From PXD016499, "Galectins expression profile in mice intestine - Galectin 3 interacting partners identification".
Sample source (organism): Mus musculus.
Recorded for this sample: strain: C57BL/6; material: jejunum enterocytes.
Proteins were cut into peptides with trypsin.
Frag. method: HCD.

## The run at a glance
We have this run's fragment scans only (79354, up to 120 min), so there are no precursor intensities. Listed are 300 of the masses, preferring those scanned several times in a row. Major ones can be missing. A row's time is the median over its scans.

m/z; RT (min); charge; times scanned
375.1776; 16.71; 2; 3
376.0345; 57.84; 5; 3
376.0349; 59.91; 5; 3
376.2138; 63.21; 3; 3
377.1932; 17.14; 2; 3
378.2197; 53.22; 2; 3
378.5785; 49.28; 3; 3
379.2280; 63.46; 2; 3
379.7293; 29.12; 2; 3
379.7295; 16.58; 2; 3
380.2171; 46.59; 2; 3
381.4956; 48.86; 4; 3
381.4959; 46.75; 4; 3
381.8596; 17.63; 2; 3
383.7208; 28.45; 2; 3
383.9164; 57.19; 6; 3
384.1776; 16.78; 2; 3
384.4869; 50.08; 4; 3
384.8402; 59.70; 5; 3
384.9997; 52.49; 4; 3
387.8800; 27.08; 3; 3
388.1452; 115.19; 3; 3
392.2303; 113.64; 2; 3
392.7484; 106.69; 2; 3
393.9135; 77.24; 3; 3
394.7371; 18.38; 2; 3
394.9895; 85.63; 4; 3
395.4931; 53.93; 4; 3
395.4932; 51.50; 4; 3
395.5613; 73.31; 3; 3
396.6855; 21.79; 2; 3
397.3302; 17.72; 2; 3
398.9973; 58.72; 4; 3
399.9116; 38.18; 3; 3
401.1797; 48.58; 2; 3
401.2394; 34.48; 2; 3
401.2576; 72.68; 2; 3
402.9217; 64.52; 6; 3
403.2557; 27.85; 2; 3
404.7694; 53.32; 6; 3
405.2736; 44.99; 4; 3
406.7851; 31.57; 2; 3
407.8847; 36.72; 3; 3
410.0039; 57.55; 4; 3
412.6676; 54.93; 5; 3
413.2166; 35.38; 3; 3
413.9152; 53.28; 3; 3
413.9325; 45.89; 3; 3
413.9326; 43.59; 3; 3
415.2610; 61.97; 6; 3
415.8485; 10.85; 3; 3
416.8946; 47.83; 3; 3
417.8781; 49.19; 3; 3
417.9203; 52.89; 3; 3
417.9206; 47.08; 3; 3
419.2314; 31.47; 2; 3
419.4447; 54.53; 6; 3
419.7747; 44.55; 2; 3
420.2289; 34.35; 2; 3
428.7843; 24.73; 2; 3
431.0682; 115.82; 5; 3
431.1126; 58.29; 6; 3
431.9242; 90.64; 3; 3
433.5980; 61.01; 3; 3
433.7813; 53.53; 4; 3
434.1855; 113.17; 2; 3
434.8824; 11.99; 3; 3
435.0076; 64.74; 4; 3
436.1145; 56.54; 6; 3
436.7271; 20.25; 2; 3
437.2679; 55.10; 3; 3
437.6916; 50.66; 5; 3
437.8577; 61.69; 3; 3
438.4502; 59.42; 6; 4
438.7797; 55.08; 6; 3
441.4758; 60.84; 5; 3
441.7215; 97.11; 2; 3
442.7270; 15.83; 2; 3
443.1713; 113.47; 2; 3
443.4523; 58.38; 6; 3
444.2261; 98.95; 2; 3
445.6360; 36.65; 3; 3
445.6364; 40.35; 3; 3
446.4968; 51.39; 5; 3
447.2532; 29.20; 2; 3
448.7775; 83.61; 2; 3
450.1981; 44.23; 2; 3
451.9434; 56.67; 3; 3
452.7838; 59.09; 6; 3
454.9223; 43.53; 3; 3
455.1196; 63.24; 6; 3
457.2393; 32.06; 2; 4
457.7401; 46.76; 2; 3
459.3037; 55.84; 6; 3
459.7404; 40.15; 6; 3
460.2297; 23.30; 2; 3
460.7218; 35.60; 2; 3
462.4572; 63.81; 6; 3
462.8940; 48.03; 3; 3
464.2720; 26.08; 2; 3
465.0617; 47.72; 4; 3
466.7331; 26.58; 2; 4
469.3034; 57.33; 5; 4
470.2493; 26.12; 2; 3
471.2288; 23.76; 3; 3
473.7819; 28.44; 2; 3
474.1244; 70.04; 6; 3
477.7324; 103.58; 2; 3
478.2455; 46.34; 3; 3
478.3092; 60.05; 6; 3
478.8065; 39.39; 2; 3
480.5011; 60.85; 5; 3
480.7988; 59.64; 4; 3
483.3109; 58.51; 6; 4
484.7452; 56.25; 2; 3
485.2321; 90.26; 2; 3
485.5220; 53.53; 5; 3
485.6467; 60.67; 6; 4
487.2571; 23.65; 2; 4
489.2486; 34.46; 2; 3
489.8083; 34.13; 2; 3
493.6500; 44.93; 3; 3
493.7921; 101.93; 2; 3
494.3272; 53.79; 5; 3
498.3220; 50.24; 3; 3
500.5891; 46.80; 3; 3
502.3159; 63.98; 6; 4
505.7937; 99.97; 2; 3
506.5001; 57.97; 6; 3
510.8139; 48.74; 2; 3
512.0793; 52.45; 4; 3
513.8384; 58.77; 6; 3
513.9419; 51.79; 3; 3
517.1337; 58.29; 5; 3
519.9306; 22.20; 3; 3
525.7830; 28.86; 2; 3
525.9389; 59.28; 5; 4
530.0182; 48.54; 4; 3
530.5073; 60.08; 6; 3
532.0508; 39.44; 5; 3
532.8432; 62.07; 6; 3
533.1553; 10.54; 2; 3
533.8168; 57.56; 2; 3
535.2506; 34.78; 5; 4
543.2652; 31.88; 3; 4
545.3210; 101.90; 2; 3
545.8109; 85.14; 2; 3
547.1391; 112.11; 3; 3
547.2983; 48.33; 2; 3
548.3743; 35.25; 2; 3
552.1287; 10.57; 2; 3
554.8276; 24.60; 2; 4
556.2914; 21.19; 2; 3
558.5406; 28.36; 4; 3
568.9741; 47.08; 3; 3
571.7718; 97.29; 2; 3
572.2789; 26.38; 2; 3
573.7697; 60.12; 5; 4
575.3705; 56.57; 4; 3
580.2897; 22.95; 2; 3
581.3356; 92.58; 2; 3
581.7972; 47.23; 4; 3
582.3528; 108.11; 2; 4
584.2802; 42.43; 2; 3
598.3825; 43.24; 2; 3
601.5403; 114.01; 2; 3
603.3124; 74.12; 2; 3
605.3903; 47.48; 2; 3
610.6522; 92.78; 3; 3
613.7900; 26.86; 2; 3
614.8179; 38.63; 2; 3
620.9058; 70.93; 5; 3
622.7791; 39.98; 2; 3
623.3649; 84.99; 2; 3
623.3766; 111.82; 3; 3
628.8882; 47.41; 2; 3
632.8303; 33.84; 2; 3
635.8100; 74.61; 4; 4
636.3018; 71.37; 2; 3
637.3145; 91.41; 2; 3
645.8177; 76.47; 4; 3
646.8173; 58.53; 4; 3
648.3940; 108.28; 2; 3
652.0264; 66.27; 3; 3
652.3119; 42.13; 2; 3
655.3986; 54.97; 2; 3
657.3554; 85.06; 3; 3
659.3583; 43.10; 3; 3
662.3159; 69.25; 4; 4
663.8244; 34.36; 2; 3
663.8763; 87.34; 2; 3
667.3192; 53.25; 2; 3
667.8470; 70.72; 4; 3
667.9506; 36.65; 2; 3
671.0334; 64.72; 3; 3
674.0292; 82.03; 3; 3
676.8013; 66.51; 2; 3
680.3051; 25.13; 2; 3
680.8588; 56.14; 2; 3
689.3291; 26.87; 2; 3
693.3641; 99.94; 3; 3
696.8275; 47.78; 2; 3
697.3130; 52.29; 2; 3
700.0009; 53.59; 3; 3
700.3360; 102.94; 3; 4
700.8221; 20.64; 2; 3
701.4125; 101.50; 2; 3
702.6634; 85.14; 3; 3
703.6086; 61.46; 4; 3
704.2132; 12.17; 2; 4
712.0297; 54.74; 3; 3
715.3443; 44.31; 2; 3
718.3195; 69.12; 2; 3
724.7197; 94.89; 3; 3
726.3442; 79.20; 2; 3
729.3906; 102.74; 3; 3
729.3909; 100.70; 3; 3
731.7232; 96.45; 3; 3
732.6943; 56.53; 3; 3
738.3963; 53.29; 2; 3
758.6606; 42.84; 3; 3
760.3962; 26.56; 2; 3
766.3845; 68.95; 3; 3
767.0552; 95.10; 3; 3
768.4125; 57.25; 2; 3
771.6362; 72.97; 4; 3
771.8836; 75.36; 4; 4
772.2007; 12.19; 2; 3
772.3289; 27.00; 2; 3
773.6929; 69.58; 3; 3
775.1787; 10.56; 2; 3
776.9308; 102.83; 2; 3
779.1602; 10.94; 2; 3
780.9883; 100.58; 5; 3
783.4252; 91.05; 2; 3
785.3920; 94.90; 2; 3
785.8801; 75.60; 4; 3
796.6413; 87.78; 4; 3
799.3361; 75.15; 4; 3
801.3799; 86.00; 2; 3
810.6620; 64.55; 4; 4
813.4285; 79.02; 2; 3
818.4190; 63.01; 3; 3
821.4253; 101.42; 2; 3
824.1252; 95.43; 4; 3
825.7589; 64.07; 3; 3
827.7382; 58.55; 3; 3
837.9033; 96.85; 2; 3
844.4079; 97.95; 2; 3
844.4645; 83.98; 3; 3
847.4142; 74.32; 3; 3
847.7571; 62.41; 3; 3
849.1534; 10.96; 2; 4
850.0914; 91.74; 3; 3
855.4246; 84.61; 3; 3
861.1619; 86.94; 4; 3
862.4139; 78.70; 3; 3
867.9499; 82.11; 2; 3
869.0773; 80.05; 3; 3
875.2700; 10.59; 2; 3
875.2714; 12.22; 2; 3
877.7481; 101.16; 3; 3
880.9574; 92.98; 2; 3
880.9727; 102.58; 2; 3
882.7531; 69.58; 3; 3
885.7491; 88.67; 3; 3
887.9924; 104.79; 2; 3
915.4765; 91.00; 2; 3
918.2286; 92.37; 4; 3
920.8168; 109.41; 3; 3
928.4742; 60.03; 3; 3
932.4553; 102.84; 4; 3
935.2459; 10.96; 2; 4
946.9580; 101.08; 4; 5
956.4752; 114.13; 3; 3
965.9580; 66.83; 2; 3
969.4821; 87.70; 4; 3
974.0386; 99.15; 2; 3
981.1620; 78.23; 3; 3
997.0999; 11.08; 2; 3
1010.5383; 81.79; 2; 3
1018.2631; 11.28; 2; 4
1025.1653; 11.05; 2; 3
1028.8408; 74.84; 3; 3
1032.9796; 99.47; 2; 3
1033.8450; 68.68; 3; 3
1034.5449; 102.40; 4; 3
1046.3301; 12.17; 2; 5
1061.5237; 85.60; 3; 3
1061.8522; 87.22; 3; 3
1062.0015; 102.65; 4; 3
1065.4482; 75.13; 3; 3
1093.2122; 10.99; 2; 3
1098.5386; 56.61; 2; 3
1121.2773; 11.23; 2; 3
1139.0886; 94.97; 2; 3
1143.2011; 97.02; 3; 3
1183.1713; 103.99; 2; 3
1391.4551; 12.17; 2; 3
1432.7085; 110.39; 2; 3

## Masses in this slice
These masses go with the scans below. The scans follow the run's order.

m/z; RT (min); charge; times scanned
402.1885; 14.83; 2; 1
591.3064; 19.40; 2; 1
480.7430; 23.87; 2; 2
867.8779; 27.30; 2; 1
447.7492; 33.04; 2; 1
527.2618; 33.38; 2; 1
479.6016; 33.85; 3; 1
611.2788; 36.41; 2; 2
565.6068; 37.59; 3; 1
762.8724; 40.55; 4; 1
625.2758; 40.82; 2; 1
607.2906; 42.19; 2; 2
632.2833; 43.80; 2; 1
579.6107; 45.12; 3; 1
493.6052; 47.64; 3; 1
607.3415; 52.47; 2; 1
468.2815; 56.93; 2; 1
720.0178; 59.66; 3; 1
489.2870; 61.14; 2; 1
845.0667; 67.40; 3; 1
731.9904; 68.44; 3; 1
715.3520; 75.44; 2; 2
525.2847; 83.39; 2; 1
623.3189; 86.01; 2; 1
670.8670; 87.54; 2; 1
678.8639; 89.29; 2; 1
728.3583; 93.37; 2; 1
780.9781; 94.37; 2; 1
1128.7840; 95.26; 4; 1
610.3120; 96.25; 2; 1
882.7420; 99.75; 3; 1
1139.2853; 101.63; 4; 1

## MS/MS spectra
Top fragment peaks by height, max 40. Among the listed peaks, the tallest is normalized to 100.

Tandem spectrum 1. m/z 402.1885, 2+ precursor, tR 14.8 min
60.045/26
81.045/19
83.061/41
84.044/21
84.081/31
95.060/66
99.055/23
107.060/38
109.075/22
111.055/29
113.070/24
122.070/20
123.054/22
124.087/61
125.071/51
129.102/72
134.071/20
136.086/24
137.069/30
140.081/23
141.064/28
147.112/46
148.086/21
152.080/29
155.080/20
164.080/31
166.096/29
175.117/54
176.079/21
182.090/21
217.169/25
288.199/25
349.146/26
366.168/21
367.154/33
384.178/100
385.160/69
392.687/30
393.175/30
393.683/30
Annotated peaks: nothing assigned
Peptide matches: no confident match

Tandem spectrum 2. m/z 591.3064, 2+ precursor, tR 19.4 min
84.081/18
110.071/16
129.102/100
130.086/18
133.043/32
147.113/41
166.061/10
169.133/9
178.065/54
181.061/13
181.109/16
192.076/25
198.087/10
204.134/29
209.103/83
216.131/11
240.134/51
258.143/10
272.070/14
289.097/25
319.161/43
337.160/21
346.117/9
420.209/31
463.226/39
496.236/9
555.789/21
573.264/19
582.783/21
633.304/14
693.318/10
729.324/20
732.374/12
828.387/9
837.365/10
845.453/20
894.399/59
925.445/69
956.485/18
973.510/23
Annotated peaks: 129.102 -> y1-H2O+, 209.103 -> b2+, 147.113 -> y1+, 973.510 -> y8+, 337.160 -> b3+, 555.789 -> y9++, 845.453 -> y7+, 84.081 -> imm K-NH3, 956.485 -> y8-NH3+, 130.086 -> y1-NH3+, 110.071 -> imm H, 181.109 -> a2+, 633.304 -> y5+, 732.374 -> y6+, 496.236 -> y4+
Peptide matches:
  AHQLVHEGYK - almost certain

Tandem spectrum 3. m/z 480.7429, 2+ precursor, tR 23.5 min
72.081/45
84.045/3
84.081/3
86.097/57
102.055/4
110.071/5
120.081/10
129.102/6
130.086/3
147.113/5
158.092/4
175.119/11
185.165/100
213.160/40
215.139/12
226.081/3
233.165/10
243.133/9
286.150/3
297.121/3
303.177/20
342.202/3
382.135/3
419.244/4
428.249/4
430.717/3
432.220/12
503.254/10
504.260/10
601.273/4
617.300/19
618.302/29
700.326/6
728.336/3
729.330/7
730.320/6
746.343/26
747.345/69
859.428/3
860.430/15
Annotated peaks: 86.097 -> imm L/I, 746.343 -> y6+, 303.177 -> y2+, 617.300 -> y5+, 215.139 -> b2+, 175.119 -> y1+, 102.055 -> imm E, 158.092 -> y1-NH3+, 859.428 -> y7+, 728.336 -> y6-H2O+, 286.150 -> y2-NH3+, 84.045 -> imm E-H2O
Peptide matches:
  TLEAENQR - highly likely

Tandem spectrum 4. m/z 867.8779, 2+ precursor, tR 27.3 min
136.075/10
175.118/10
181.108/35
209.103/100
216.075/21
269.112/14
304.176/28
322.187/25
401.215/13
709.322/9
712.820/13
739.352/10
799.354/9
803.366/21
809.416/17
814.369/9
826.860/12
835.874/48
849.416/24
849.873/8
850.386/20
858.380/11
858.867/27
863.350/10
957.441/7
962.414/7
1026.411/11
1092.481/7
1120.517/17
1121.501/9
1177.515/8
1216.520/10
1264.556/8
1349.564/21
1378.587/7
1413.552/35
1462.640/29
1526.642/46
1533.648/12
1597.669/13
Annotated peaks: 209.103 -> b2+, 835.874 -> p-CH4SO++, 1526.642 -> y13+, 1413.552 -> y12+, 181.108 -> a2+, 1462.640 -> y13-CH4SO+, 304.176 -> b3-H2O+, 858.867 -> p-H2O++, 322.187 -> b3+, 401.215 -> y3+, 1597.669 -> y14+, 1026.411 -> y8+, 136.075 -> imm Y, 175.118 -> y1+, 863.350 -> y7+, 709.322 -> b7+, 799.354 -> y7-CH4SO+, 962.414 -> y8-CH4SO+
Peptide matches:
  HAIGSNEYGEM(ox)EPER - highly likely

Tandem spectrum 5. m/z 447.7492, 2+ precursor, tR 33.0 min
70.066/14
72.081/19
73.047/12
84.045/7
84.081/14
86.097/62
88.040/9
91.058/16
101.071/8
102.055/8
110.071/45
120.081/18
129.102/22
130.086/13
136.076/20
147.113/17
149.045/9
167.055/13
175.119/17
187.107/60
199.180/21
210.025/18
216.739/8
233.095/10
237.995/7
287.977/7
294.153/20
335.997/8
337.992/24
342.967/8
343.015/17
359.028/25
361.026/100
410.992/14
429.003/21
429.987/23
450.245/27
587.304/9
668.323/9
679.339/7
Annotated peaks: 86.097 -> imm L/I, 129.102 -> y1-H2O+, 199.180 -> a2+, 136.076 -> imm Y, 147.113 -> y1+, 84.081 -> imm K-NH3, 130.086 -> y1-NH3+, 668.323 -> y5+, 102.055 -> imm E, 101.071 -> imm Q, 84.045 -> imm E-H2O
Peptide matches:
  LLYEQTK - highly likely

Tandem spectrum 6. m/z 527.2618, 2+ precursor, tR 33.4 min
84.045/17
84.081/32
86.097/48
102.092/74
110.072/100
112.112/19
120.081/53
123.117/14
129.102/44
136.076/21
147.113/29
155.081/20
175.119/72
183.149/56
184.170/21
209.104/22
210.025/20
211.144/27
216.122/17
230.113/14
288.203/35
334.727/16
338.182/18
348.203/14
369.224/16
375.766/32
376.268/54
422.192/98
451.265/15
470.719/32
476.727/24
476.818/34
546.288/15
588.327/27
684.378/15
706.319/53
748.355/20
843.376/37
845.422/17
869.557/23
Annotated peaks: 110.072 -> imm H, 422.192 -> y6++, 175.119 -> y1+, 183.149 -> a2+, 706.319 -> y5+, 86.097 -> imm L/I, 843.376 -> y6+, 288.203 -> y2+, 211.144 -> b2+, 209.104 -> internal AH, 112.112 -> a1+, 84.045 -> imm E-H2O, 546.288 -> y4+, 348.203 -> b3+
Peptide matches:
  (+26)-LAHC(cam)EELR - about even

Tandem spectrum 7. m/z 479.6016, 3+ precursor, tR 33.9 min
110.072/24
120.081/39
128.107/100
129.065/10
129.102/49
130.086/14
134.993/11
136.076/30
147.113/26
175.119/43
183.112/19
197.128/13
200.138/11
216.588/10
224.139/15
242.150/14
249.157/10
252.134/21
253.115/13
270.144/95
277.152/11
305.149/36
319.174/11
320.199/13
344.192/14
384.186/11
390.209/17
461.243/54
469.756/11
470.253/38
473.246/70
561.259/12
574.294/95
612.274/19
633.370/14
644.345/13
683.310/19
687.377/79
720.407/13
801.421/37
Annotated peaks: nothing assigned
Peptide matches: none found

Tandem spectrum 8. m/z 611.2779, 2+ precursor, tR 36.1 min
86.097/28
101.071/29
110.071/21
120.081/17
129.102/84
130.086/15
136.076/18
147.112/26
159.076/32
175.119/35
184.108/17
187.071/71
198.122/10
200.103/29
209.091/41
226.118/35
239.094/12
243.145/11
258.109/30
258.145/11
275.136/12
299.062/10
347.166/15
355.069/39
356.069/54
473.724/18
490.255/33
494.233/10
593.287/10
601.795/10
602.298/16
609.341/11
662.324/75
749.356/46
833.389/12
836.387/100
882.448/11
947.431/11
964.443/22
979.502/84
Annotated peaks: 836.387 -> y8+, 662.324 -> y6+, 187.071 -> b2+, 749.356 -> y7+, 175.119 -> y1+, 159.076 -> a2+, 258.109 -> b3+, 200.103 -> internal AQ, 101.071 -> imm Q, 964.443 -> y9+, 473.724 -> y9-H2O++, 120.081 -> imm F, 347.166 -> y3+, 494.233 -> y4+
Peptide matches:
  DAAQSSPAFGDR - almost certain

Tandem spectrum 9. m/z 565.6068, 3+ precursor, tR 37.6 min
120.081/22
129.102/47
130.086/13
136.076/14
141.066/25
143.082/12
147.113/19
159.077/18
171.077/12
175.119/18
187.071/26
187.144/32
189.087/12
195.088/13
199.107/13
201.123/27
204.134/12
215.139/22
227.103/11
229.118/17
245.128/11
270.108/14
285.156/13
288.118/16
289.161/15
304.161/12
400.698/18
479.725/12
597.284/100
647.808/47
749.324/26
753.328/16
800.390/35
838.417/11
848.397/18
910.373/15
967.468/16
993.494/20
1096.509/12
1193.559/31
Annotated peaks: 597.284 -> y9++, 647.808 -> y10++, 129.102 -> y1-H2O+, 187.144 -> internal TL-CO, 1193.559 -> y9+, 187.071 -> b2+, 215.139 -> internal TL, 120.081 -> imm F, 147.113 -> y1+, 159.077 -> a2+, 967.468 -> y7+, 288.118 -> b3+, 270.108 -> b3-H2O+, 199.107 -> internal TP, 130.086 -> y1-NH3+, 1096.509 -> y8+, 838.417 -> y6+, 227.103 -> internal PE
Peptide matches:
  ADTLTPEEC(cam)QQFKK - almost certain

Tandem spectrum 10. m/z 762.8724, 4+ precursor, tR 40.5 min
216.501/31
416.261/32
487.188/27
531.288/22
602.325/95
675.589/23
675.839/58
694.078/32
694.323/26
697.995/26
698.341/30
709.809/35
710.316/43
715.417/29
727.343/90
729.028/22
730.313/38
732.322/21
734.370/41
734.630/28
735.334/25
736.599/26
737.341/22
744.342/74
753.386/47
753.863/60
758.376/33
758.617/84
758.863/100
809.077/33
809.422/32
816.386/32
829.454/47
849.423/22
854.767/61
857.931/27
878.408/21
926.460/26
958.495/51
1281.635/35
Annotated peaks: 758.863 -> p-NH3++++ 13C, 602.325 -> y5+, 758.617 -> p-NH3++++, 854.767 -> y21+++, 675.839 -> y22++++ 13C, 958.495 -> y8+, 829.454 -> y7+, 1281.635 -> y21++, 809.077 -> y20+++, 758.376 -> p-H2O++++, 816.386 -> b20+++, 416.261 -> y3+, 715.417 -> y6+, 487.188 -> b4+, 857.931 -> y14++, 926.460 -> y15++, 675.589 -> y22++++, 531.288 -> y4+, 737.341 -> b6+, 849.423 -> y14-NH3++, 732.322 -> b12++, 878.408 -> b22+++
Peptide matches:
  DAYHHLQGQFHEQNKEKENIADQLR - almost certain

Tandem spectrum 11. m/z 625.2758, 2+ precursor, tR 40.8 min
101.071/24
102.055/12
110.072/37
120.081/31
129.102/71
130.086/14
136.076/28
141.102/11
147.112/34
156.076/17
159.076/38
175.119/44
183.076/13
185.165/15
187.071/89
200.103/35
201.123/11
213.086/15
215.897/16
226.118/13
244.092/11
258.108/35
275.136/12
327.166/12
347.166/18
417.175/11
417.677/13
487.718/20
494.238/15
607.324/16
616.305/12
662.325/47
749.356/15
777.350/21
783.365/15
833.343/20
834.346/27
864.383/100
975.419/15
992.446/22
Annotated peaks: 864.383 -> y8+, 187.071 -> b2+, 662.325 -> y6+, 175.119 -> y1+, 159.076 -> a2+, 258.108 -> b3+, 200.103 -> internal AQ, 120.081 -> imm F, 101.071 -> imm Q, 992.446 -> y9+, 487.718 -> y9-H2O++, 347.166 -> y3+, 494.238 -> y4+, 749.356 -> y7+, 975.419 -> y9-NH3+, 244.092 -> internal QS(fo)
Peptide matches:
  DAAQS(fo)SPAFGDR - about even
  DAAQSS(fo)PAFGDR - about even

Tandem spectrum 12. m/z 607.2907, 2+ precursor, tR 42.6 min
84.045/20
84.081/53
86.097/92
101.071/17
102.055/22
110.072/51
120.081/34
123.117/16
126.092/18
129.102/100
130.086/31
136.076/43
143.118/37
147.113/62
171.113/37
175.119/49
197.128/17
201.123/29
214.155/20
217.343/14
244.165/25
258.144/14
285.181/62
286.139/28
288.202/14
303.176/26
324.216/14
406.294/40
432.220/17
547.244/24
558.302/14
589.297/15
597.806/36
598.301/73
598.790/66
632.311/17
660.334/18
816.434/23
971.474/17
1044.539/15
Annotated peaks: nothing assigned
Peptide matches: no reliable match

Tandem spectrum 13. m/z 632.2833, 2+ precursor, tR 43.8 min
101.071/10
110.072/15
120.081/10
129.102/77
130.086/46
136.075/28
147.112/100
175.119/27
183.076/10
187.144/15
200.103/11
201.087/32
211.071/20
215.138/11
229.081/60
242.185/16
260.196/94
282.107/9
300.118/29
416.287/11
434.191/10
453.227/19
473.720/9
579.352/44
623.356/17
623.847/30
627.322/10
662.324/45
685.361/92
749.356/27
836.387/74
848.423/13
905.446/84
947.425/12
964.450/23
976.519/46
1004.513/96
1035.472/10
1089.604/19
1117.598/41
Annotated peaks: 836.387 -> y8+, 229.081 -> b2+, 662.324 -> y6+, 201.087 -> a2+, 300.118 -> b3+, 175.119 -> y1+, 749.356 -> y7+, 964.450 -> y9+, 211.071 -> b2-H2O+, 947.425 -> y9-NH3+, 120.081 -> imm F, 101.071 -> imm Q, 282.107 -> b3-H2O+, 473.720 -> y9-H2O++
Peptide matches:
  (ac)-DAAQSSPAFGDR - about even

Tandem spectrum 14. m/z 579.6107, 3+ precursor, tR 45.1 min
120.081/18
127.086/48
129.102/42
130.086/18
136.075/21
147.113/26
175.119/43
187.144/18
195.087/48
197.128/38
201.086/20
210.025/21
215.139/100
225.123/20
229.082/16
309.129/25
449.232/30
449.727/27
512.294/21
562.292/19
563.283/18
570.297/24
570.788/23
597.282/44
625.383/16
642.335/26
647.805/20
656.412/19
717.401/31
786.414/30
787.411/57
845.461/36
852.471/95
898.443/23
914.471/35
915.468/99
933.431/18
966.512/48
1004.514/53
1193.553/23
Annotated peaks: 597.282 -> y9++, 129.102 -> y1-H2O+, 147.113 -> y1+, 1193.553 -> y9+, 201.086 -> a2+, 647.805 -> y10++, 120.081 -> imm F, 130.086 -> y1-NH3+, 229.082 -> b2+
Peptide matches:
  (ac)-ADTLTPEEC(cam)QQFKK - less likely

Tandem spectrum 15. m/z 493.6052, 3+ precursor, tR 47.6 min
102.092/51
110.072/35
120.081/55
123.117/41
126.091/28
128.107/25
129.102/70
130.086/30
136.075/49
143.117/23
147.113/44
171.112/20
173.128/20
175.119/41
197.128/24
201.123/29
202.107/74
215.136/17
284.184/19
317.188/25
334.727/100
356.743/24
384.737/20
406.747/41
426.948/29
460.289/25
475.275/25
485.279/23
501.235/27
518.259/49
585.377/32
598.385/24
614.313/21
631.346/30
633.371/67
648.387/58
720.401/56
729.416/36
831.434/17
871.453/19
Annotated peaks: 129.102 -> y1-H2O+, 633.371 -> y5+, 720.401 -> y6+, 120.081 -> imm F, 518.259 -> b4+, 147.113 -> y1+, 130.086 -> y1-NH3+, 631.346 -> b5+, 501.235 -> b4-NH3+, 317.188 -> y5++, 143.117 -> a1+, 614.313 -> b5-NH3+, 171.112 -> b1+, 831.434 -> y7-NH3+
Peptide matches:
  (ac)-KFAELQSPNKFK - highly likely

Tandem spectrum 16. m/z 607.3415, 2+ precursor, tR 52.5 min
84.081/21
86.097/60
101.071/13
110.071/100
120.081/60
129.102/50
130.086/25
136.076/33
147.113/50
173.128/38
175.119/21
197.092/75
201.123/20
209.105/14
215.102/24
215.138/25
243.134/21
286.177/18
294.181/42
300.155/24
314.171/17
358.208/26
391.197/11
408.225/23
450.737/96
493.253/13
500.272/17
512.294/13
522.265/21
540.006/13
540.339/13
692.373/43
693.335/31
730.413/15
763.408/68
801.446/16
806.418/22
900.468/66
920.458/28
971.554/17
Annotated peaks: 86.097 -> imm L/I, 147.113 -> y1+, 129.102 -> y1-H2O+, 358.208 -> y3+, 215.138 -> a2+, 130.086 -> y1-NH3+, 300.155 -> b3+, 84.081 -> imm K-NH3, 243.134 -> b2+, 286.177 -> internal LAT, 971.554 -> y10+, 801.446 -> y8+, 730.413 -> y7+
Peptide matches:
  LEGLATAVTPNK - almost certain

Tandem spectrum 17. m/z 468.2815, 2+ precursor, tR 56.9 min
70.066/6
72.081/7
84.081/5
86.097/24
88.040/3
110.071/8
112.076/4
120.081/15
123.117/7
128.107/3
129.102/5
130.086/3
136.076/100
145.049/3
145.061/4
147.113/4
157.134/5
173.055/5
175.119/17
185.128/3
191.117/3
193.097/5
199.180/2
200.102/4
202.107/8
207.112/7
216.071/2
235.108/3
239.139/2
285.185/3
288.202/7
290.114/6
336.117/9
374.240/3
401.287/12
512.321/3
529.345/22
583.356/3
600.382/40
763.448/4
Annotated peaks: 136.076 -> imm Y, 86.097 -> imm L/I, 129.102 -> y1-H2O+, 84.081 -> imm K-NH3, 157.134 -> a2+, 147.113 -> y1+, 185.128 -> b2+, 374.240 -> y3+, 130.086 -> y1-NH3+
Peptide matches:
  LAYTLLNK - highly likely
Probable second peptide in the scan: DGYAQILR (2+), giving 173.055 -> b2+, 175.119 -> y1+, 288.202 -> y2+, 336.117 -> b3+, 401.287 -> y3+, 529.345 -> y4+, 600.382 -> y5+, 763.448 -> y6+

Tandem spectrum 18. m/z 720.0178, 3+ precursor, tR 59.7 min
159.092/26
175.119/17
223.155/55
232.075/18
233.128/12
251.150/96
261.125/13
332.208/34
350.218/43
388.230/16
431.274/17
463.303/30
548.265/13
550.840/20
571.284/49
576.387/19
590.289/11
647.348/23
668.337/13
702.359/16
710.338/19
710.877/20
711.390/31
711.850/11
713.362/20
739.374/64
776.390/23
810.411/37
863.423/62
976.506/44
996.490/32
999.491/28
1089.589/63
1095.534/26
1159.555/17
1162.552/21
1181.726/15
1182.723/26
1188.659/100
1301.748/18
Annotated peaks: 739.374 -> b7+, 571.284 -> b5+, 810.411 -> y6+, 996.490 -> y7+, 999.491 -> b9+, 159.092 -> imm W, 647.348 -> y5+, 1162.552 -> b10+, 710.338 -> y10++, 1159.555 -> y8+, 431.274 -> y3+, 668.337 -> b6+
Peptide matches:
  REGIDPAPYYWYTDQRK - almost certain

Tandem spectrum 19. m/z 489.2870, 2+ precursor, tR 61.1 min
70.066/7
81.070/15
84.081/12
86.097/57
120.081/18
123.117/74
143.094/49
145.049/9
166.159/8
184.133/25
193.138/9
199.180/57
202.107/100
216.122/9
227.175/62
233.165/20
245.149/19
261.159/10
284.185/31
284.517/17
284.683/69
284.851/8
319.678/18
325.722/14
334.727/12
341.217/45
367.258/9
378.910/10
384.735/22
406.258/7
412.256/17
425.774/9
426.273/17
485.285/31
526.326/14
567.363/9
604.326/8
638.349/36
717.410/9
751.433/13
Annotated peaks: nothing assigned
Peptide matches: none found

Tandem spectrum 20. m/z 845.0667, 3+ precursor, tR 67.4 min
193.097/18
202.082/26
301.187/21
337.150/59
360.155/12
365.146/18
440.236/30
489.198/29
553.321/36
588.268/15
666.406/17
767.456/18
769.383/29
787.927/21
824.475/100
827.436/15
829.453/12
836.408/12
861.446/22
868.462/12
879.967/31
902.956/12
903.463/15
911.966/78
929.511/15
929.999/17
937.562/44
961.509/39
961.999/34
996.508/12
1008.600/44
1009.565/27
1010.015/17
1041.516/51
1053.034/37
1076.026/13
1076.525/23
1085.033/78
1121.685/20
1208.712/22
Annotated peaks: 824.475 -> y8+, 911.966 -> y18++, 1085.033 -> y21++, 337.150 -> a4+, 1041.516 -> y20++, 937.562 -> y9+, 1008.600 -> y10+, 961.509 -> y19++, 1053.034 -> y21-CH4SO++, 553.321 -> y5+, 879.967 -> y18-CH4SO++, 440.236 -> y4+, 202.082 -> b3+, 1076.525 -> y21-NH3++, 1208.712 -> y12+, 861.446 -> y17++, 787.927 -> y16++, 1121.685 -> y11+, 365.146 -> b4+, 767.456 -> y7+, 666.406 -> y6+, 903.463 -> y18-NH3++, 1076.026 -> y21-H2O++, 902.956 -> y18-H2O++
Peptide matches:
  SGGYSC(cam)VTM(ox)GGDHSLAIGTIIGHAR - almost certain

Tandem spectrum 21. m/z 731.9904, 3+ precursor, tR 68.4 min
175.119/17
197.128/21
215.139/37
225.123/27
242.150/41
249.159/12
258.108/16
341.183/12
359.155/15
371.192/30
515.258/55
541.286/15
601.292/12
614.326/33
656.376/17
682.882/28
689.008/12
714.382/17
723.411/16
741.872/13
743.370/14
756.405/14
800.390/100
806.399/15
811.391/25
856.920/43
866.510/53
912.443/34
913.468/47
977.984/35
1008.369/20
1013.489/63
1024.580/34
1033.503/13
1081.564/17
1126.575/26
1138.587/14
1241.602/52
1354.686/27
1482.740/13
Annotated peaks: 215.139 -> a2+, 225.123 -> b2-H2O+, 1008.369 -> b9+, 175.119 -> y1+
Peptide matches:
  ELGDDC(cam)NFGPALGEVGEAM(cam)R - less likely
  ELGDDC(cam)NFGPALGE(cam)VGEAMR - less likely
  ELGDDC(cam)NFGPALGEVGE(cam)AMR - less likely

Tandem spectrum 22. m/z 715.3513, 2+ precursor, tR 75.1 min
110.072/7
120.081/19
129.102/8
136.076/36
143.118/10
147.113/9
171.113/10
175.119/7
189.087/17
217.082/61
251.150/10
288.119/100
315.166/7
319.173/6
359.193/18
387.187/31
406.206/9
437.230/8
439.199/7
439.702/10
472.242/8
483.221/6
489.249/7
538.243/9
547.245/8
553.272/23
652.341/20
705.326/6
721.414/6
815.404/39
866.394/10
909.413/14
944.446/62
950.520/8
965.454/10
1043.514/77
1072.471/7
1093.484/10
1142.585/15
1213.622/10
Annotated peaks: 288.119 -> b3+, 1043.514 -> y9+, 944.446 -> y8+, 217.082 -> b2+, 815.404 -> y7+, 136.076 -> imm Y, 387.187 -> b4+, 553.272 -> y5+, 652.341 -> y6+, 120.081 -> imm F, 359.193 -> a4+, 189.087 -> a2+, 1142.585 -> y10+, 1213.622 -> y11+, 143.118 -> internal AV-CO, 171.113 -> internal AV, 406.206 -> y4+, 175.119 -> y1+, 319.173 -> y3+
Peptide matches:
  SEAVVEYVFSGSR - almost certain

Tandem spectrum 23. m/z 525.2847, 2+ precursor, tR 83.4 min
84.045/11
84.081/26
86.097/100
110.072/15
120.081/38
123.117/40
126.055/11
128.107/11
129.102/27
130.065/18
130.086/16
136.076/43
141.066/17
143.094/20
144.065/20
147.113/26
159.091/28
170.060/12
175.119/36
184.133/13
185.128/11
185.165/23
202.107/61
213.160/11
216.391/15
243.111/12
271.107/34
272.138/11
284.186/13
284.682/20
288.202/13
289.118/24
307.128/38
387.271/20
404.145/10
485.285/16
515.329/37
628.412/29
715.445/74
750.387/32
Annotated peaks: 86.097 -> imm L/I, 715.445 -> y6+, 136.076 -> imm Y, 307.128 -> a2+, 515.329 -> y4+, 175.119 -> y1+, 628.412 -> y5+, 185.165 -> internal VL-CO, 387.271 -> y3+, 144.065 -> a1+, 288.202 -> y2+, 84.045 -> imm E-H2O, 213.160 -> internal VL, 404.145 -> b3-H2O+
Peptide matches:
  (ac)-EYSLQVLR - more likely than not

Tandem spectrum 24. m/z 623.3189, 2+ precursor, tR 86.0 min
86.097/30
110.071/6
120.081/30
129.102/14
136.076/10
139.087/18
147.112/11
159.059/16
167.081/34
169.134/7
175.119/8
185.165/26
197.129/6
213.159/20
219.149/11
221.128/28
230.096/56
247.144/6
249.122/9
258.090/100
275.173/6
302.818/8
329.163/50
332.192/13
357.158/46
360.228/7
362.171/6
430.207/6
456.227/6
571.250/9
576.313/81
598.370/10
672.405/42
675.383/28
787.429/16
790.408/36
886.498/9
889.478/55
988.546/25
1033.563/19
Annotated peaks: 258.090 -> b2+, 576.313 -> y6+, 230.096 -> a2+, 889.478 -> y9+, 329.163 -> a3+, 357.158 -> b3+, 790.408 -> y8+, 120.081 -> imm F, 675.383 -> y7+, 988.546 -> y10+, 159.059 -> a1+, 129.102 -> y1-H2O+, 332.192 -> y4+, 147.112 -> y1+, 571.250 -> b5+, 169.134 -> internal VP-CO, 430.207 -> internal PFGGA, 197.129 -> internal VP, 275.173 -> y3+, 456.227 -> b4+
Peptide matches:
  (+26)-C(cam)AVVDVPFGGAK - highly likely

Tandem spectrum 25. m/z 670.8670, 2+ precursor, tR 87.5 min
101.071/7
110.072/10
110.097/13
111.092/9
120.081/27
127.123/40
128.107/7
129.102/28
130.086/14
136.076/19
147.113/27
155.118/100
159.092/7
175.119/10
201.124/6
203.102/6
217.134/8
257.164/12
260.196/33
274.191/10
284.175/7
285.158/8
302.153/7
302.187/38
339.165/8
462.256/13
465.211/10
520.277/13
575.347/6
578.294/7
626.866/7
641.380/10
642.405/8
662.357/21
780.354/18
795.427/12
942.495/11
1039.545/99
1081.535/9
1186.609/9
Annotated peaks: 155.118 -> b1+, 1039.545 -> y9+, 127.123 -> a1+, 302.187 -> b2+, 260.196 -> y2+, 129.102 -> y1-H2O+, 147.113 -> y1+, 120.081 -> imm F, 662.357 -> p-NH3++, 136.076 -> imm Y, 130.086 -> y1-NH3+, 520.277 -> y9++, 462.256 -> y4+, 795.427 -> y7+, 942.495 -> y8+, 274.191 -> a2+, 465.211 -> internal PFGY, 1081.535 -> b9+, 1186.609 -> y10+, 285.158 -> b2-NH3+, 284.175 -> b2-H2O+, 578.294 -> internal PFGYI, 201.124 -> internal IS, 575.347 -> y5+
Peptide matches:
  (+26)-KFPFGYISDLK - highly likely

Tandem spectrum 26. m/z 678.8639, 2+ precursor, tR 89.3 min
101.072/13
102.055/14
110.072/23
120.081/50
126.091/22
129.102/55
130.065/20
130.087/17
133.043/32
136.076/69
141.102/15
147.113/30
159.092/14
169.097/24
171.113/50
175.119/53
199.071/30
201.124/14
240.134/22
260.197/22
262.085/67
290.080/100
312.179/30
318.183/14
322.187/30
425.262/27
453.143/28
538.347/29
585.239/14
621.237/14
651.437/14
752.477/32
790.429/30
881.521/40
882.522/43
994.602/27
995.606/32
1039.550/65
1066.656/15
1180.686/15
Annotated peaks: 136.076 -> imm Y, 1039.550 -> y9+, 129.102 -> y1-H2O+, 171.113 -> b1+, 120.081 -> imm F, 147.113 -> y1+, 260.197 -> y2+, 130.087 -> y1-NH3+, 318.183 -> b2+
Peptide matches:
  (ac)-KFPFGYISDLK - less likely
  K(ac)FPFGYISDLK - less likely

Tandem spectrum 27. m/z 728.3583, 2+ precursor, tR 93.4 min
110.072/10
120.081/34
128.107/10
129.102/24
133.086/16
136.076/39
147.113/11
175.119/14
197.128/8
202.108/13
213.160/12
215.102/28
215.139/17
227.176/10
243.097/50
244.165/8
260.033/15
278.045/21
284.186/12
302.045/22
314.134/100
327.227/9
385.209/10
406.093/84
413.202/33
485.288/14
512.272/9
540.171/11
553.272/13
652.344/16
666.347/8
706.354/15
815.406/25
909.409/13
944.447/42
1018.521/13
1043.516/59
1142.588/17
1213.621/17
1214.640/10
Against scan 22, the neutral mass is about 26.01 Da heavier. Recurring here: that scan's y1+, y5+, y6+, y7+, y8+, y9+, y10+ and y11+. Moved by the same mass: scan 22's b2+ to 243.097, b3+ to 314.134, b4+ to 413.202.
Annotated peaks: 314.134 -> b3+, 1043.516 -> y9+, 243.097 -> b2+, 944.447 -> y8+, 136.076 -> imm Y, 120.081 -> imm F, 413.202 -> b4+, 215.102 -> a2+, 815.406 -> y7+, 1213.621 -> y11+, 1142.588 -> y10+, 652.344 -> y6+, 175.119 -> y1+, 553.272 -> y5+, 385.209 -> a4+, 512.272 -> b5+
Peptide matches:
  (+26)-SEAVVEYVFSGSR - more likely than not

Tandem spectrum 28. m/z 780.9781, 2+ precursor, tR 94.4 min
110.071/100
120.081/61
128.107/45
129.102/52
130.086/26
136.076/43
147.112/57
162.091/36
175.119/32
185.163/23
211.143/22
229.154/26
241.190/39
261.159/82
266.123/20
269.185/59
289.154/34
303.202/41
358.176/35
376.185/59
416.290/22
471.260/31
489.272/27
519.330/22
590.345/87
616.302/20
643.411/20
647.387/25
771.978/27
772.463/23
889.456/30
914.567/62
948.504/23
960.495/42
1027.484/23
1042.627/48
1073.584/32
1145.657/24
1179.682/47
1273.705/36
Annotated peaks: 110.071 -> imm H, 590.345 -> y12++, 914.567 -> y10+, 269.185 -> b2+, 147.112 -> y1+, 129.102 -> y1-H2O+, 1042.627 -> y11+, 1179.682 -> y12+, 128.107 -> a1+, 303.202 -> y3+, 241.190 -> a2+, 771.978 -> p-H2O++, 130.086 -> y1-NH3+, 229.154 -> y2-NH3+, 647.387 -> b5+, 1145.657 -> b11+, 772.463 -> p-NH3++, 519.330 -> b4+, 416.290 -> y4+, 266.123 -> internal HQ, 643.411 -> y7+
Peptide matches:
  (ac)-LLIHQSLAGGIIGVK - more likely than not

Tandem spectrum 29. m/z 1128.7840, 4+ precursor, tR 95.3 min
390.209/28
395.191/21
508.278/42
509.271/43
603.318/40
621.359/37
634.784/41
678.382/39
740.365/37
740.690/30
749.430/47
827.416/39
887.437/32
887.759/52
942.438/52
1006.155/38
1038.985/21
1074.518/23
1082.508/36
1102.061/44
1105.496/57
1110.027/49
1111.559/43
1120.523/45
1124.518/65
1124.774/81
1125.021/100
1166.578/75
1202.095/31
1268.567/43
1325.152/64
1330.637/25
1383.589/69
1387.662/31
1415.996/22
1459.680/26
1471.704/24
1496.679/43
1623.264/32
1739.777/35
Annotated peaks: 1125.021 -> p-NH3++++ 13C2, 1124.774 -> p-NH3++++ 13C, 1166.578 -> b21++, 1383.589 -> y11+, 1124.518 -> p-NH3++++, 1105.496 -> y9+, 942.438 -> y8+, 1110.027 -> b20++, 1268.567 -> y10+, 1496.679 -> y12+, 634.784 -> y10++, 603.318 -> y5+, 827.416 -> y7+, 1006.155 -> b27+++, 740.365 -> y6+, 1739.777 -> y14+, 887.437 -> b24+++, 1202.095 -> b22++, 390.209 -> y3+, 1330.637 -> b24++, 1074.518 -> b19++, 1415.996 -> y37+++, 1038.985 -> b18++
Peptide matches:
  HEAFESDLAAHQDRVEQIAAIAQELNELDYYDSHNVNTR - highly likely

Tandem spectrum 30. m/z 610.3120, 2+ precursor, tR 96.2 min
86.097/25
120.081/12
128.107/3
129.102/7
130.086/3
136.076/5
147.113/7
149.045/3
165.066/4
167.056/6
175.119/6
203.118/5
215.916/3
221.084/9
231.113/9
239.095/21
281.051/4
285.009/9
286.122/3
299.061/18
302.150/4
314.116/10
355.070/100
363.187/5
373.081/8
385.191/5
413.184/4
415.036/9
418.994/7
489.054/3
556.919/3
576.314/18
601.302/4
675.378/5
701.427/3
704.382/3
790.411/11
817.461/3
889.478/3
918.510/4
Relative to scan 24, this peptide measures about 26.01 Da lighter. Recurring here: that scan's y1+, y6+, y7+, y8+ and y9+.
Annotated peaks: 576.314 -> y6+, 120.081 -> imm F, 790.411 -> y8+, 129.102 -> y1-H2O+, 147.113 -> y1+, 675.378 -> y7+, 601.302 -> p-H2O++, 130.086 -> y1-NH3+, 889.478 -> y9+
Peptide matches:
  C(cam)AVVDVPFGGAK - highly likely

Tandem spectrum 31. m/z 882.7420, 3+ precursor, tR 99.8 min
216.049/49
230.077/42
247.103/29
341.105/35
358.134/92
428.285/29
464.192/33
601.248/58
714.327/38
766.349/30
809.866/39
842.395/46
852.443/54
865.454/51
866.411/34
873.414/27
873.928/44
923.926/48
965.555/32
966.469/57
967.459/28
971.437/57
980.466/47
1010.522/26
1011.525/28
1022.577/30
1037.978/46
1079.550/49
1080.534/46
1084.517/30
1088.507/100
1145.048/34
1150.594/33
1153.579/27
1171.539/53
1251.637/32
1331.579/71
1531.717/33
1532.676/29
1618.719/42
Annotated peaks: 1088.507 -> y18++, 358.134 -> b3+, 1331.579 -> y10+, 601.248 -> y4+, 971.437 -> y7+, 1171.539 -> y9+, 923.926 -> y15++, 980.466 -> y16++, 842.395 -> y6+, 1037.978 -> y17++, 230.077 -> b2+, 1618.719 -> y13+, 809.866 -> y13++, 714.327 -> y5+, 341.105 -> b3-NH3+, 866.411 -> y14++, 1145.048 -> y19++, 1531.717 -> y12+, 464.192 -> y3+, 766.349 -> y12++, 1084.517 -> y8+
Peptide matches:
  DNQLTDLDLSSLC(cam)SLEQLHC(cam)ER - almost certain

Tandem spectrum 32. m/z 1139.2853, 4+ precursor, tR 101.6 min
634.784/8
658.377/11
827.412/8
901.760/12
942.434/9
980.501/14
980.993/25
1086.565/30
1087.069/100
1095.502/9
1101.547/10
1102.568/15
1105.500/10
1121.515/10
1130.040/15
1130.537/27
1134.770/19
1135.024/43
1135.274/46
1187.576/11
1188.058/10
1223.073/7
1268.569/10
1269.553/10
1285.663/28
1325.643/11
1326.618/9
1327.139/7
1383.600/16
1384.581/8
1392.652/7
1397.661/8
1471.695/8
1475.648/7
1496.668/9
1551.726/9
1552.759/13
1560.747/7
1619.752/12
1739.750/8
Annotated peaks: nothing assigned
Peptide matches: no confident match

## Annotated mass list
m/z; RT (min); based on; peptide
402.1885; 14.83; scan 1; unknown
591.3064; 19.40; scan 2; AHQLVHEGYK
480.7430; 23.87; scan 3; TLEAENQR
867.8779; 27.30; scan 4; HAIGSNEYGEM(ox)EPER
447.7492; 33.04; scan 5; LLYEQTK
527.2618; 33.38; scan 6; (+26)-LAHC(cam)EELR (uncertain)
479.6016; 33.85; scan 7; unknown
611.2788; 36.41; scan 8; DAAQSSPAFGDR
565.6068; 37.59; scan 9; ADTLTPEEC(cam)QQFKK
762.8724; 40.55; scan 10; DAYHHLQGQFHEQNKEKENIADQLR
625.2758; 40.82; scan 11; DAAQS(fo)SPAFGDR (site uncertain)
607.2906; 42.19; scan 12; unknown
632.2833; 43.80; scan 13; (ac)-DAAQSSPAFGDR (only a guess)
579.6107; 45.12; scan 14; (ac)-ADTLTPEEC(cam)QQFKK (only a guess)
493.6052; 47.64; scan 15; (ac)-KFAELQSPNKFK
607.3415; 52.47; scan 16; LEGLATAVTPNK
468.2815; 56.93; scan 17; LAYTLLNK
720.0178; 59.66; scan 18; REGIDPAPYYWYTDQRK
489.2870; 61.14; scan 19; unknown
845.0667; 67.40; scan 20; SGGYSC(cam)VTM(ox)GGDHSLAIGTIIGHAR
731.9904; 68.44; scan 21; ELGDDC(cam)NFGPALGEVGEAM(cam)R (only a guess)
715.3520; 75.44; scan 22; SEAVVEYVFSGSR
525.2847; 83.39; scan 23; (ac)-EYSLQVLR (uncertain)
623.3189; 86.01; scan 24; (+26)-C(cam)AVVDVPFGGAK
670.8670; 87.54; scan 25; (+26)-KFPFGYISDLK
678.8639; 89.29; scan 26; (ac)-KFPFGYISDLK (only a guess)
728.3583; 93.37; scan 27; (+26)-SEAVVEYVFSGSR (uncertain)
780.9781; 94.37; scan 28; (ac)-LLIHQSLAGGIIGVK (uncertain)
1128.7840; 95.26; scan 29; HEAFESDLAAHQDRVEQIAAIAQELNELDYYDSHNVNTR
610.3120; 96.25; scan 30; C(cam)AVVDVPFGGAK
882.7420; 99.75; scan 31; DNQLTDLDLSSLC(cam)SLEQLHC(cam)ER
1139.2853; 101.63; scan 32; unknown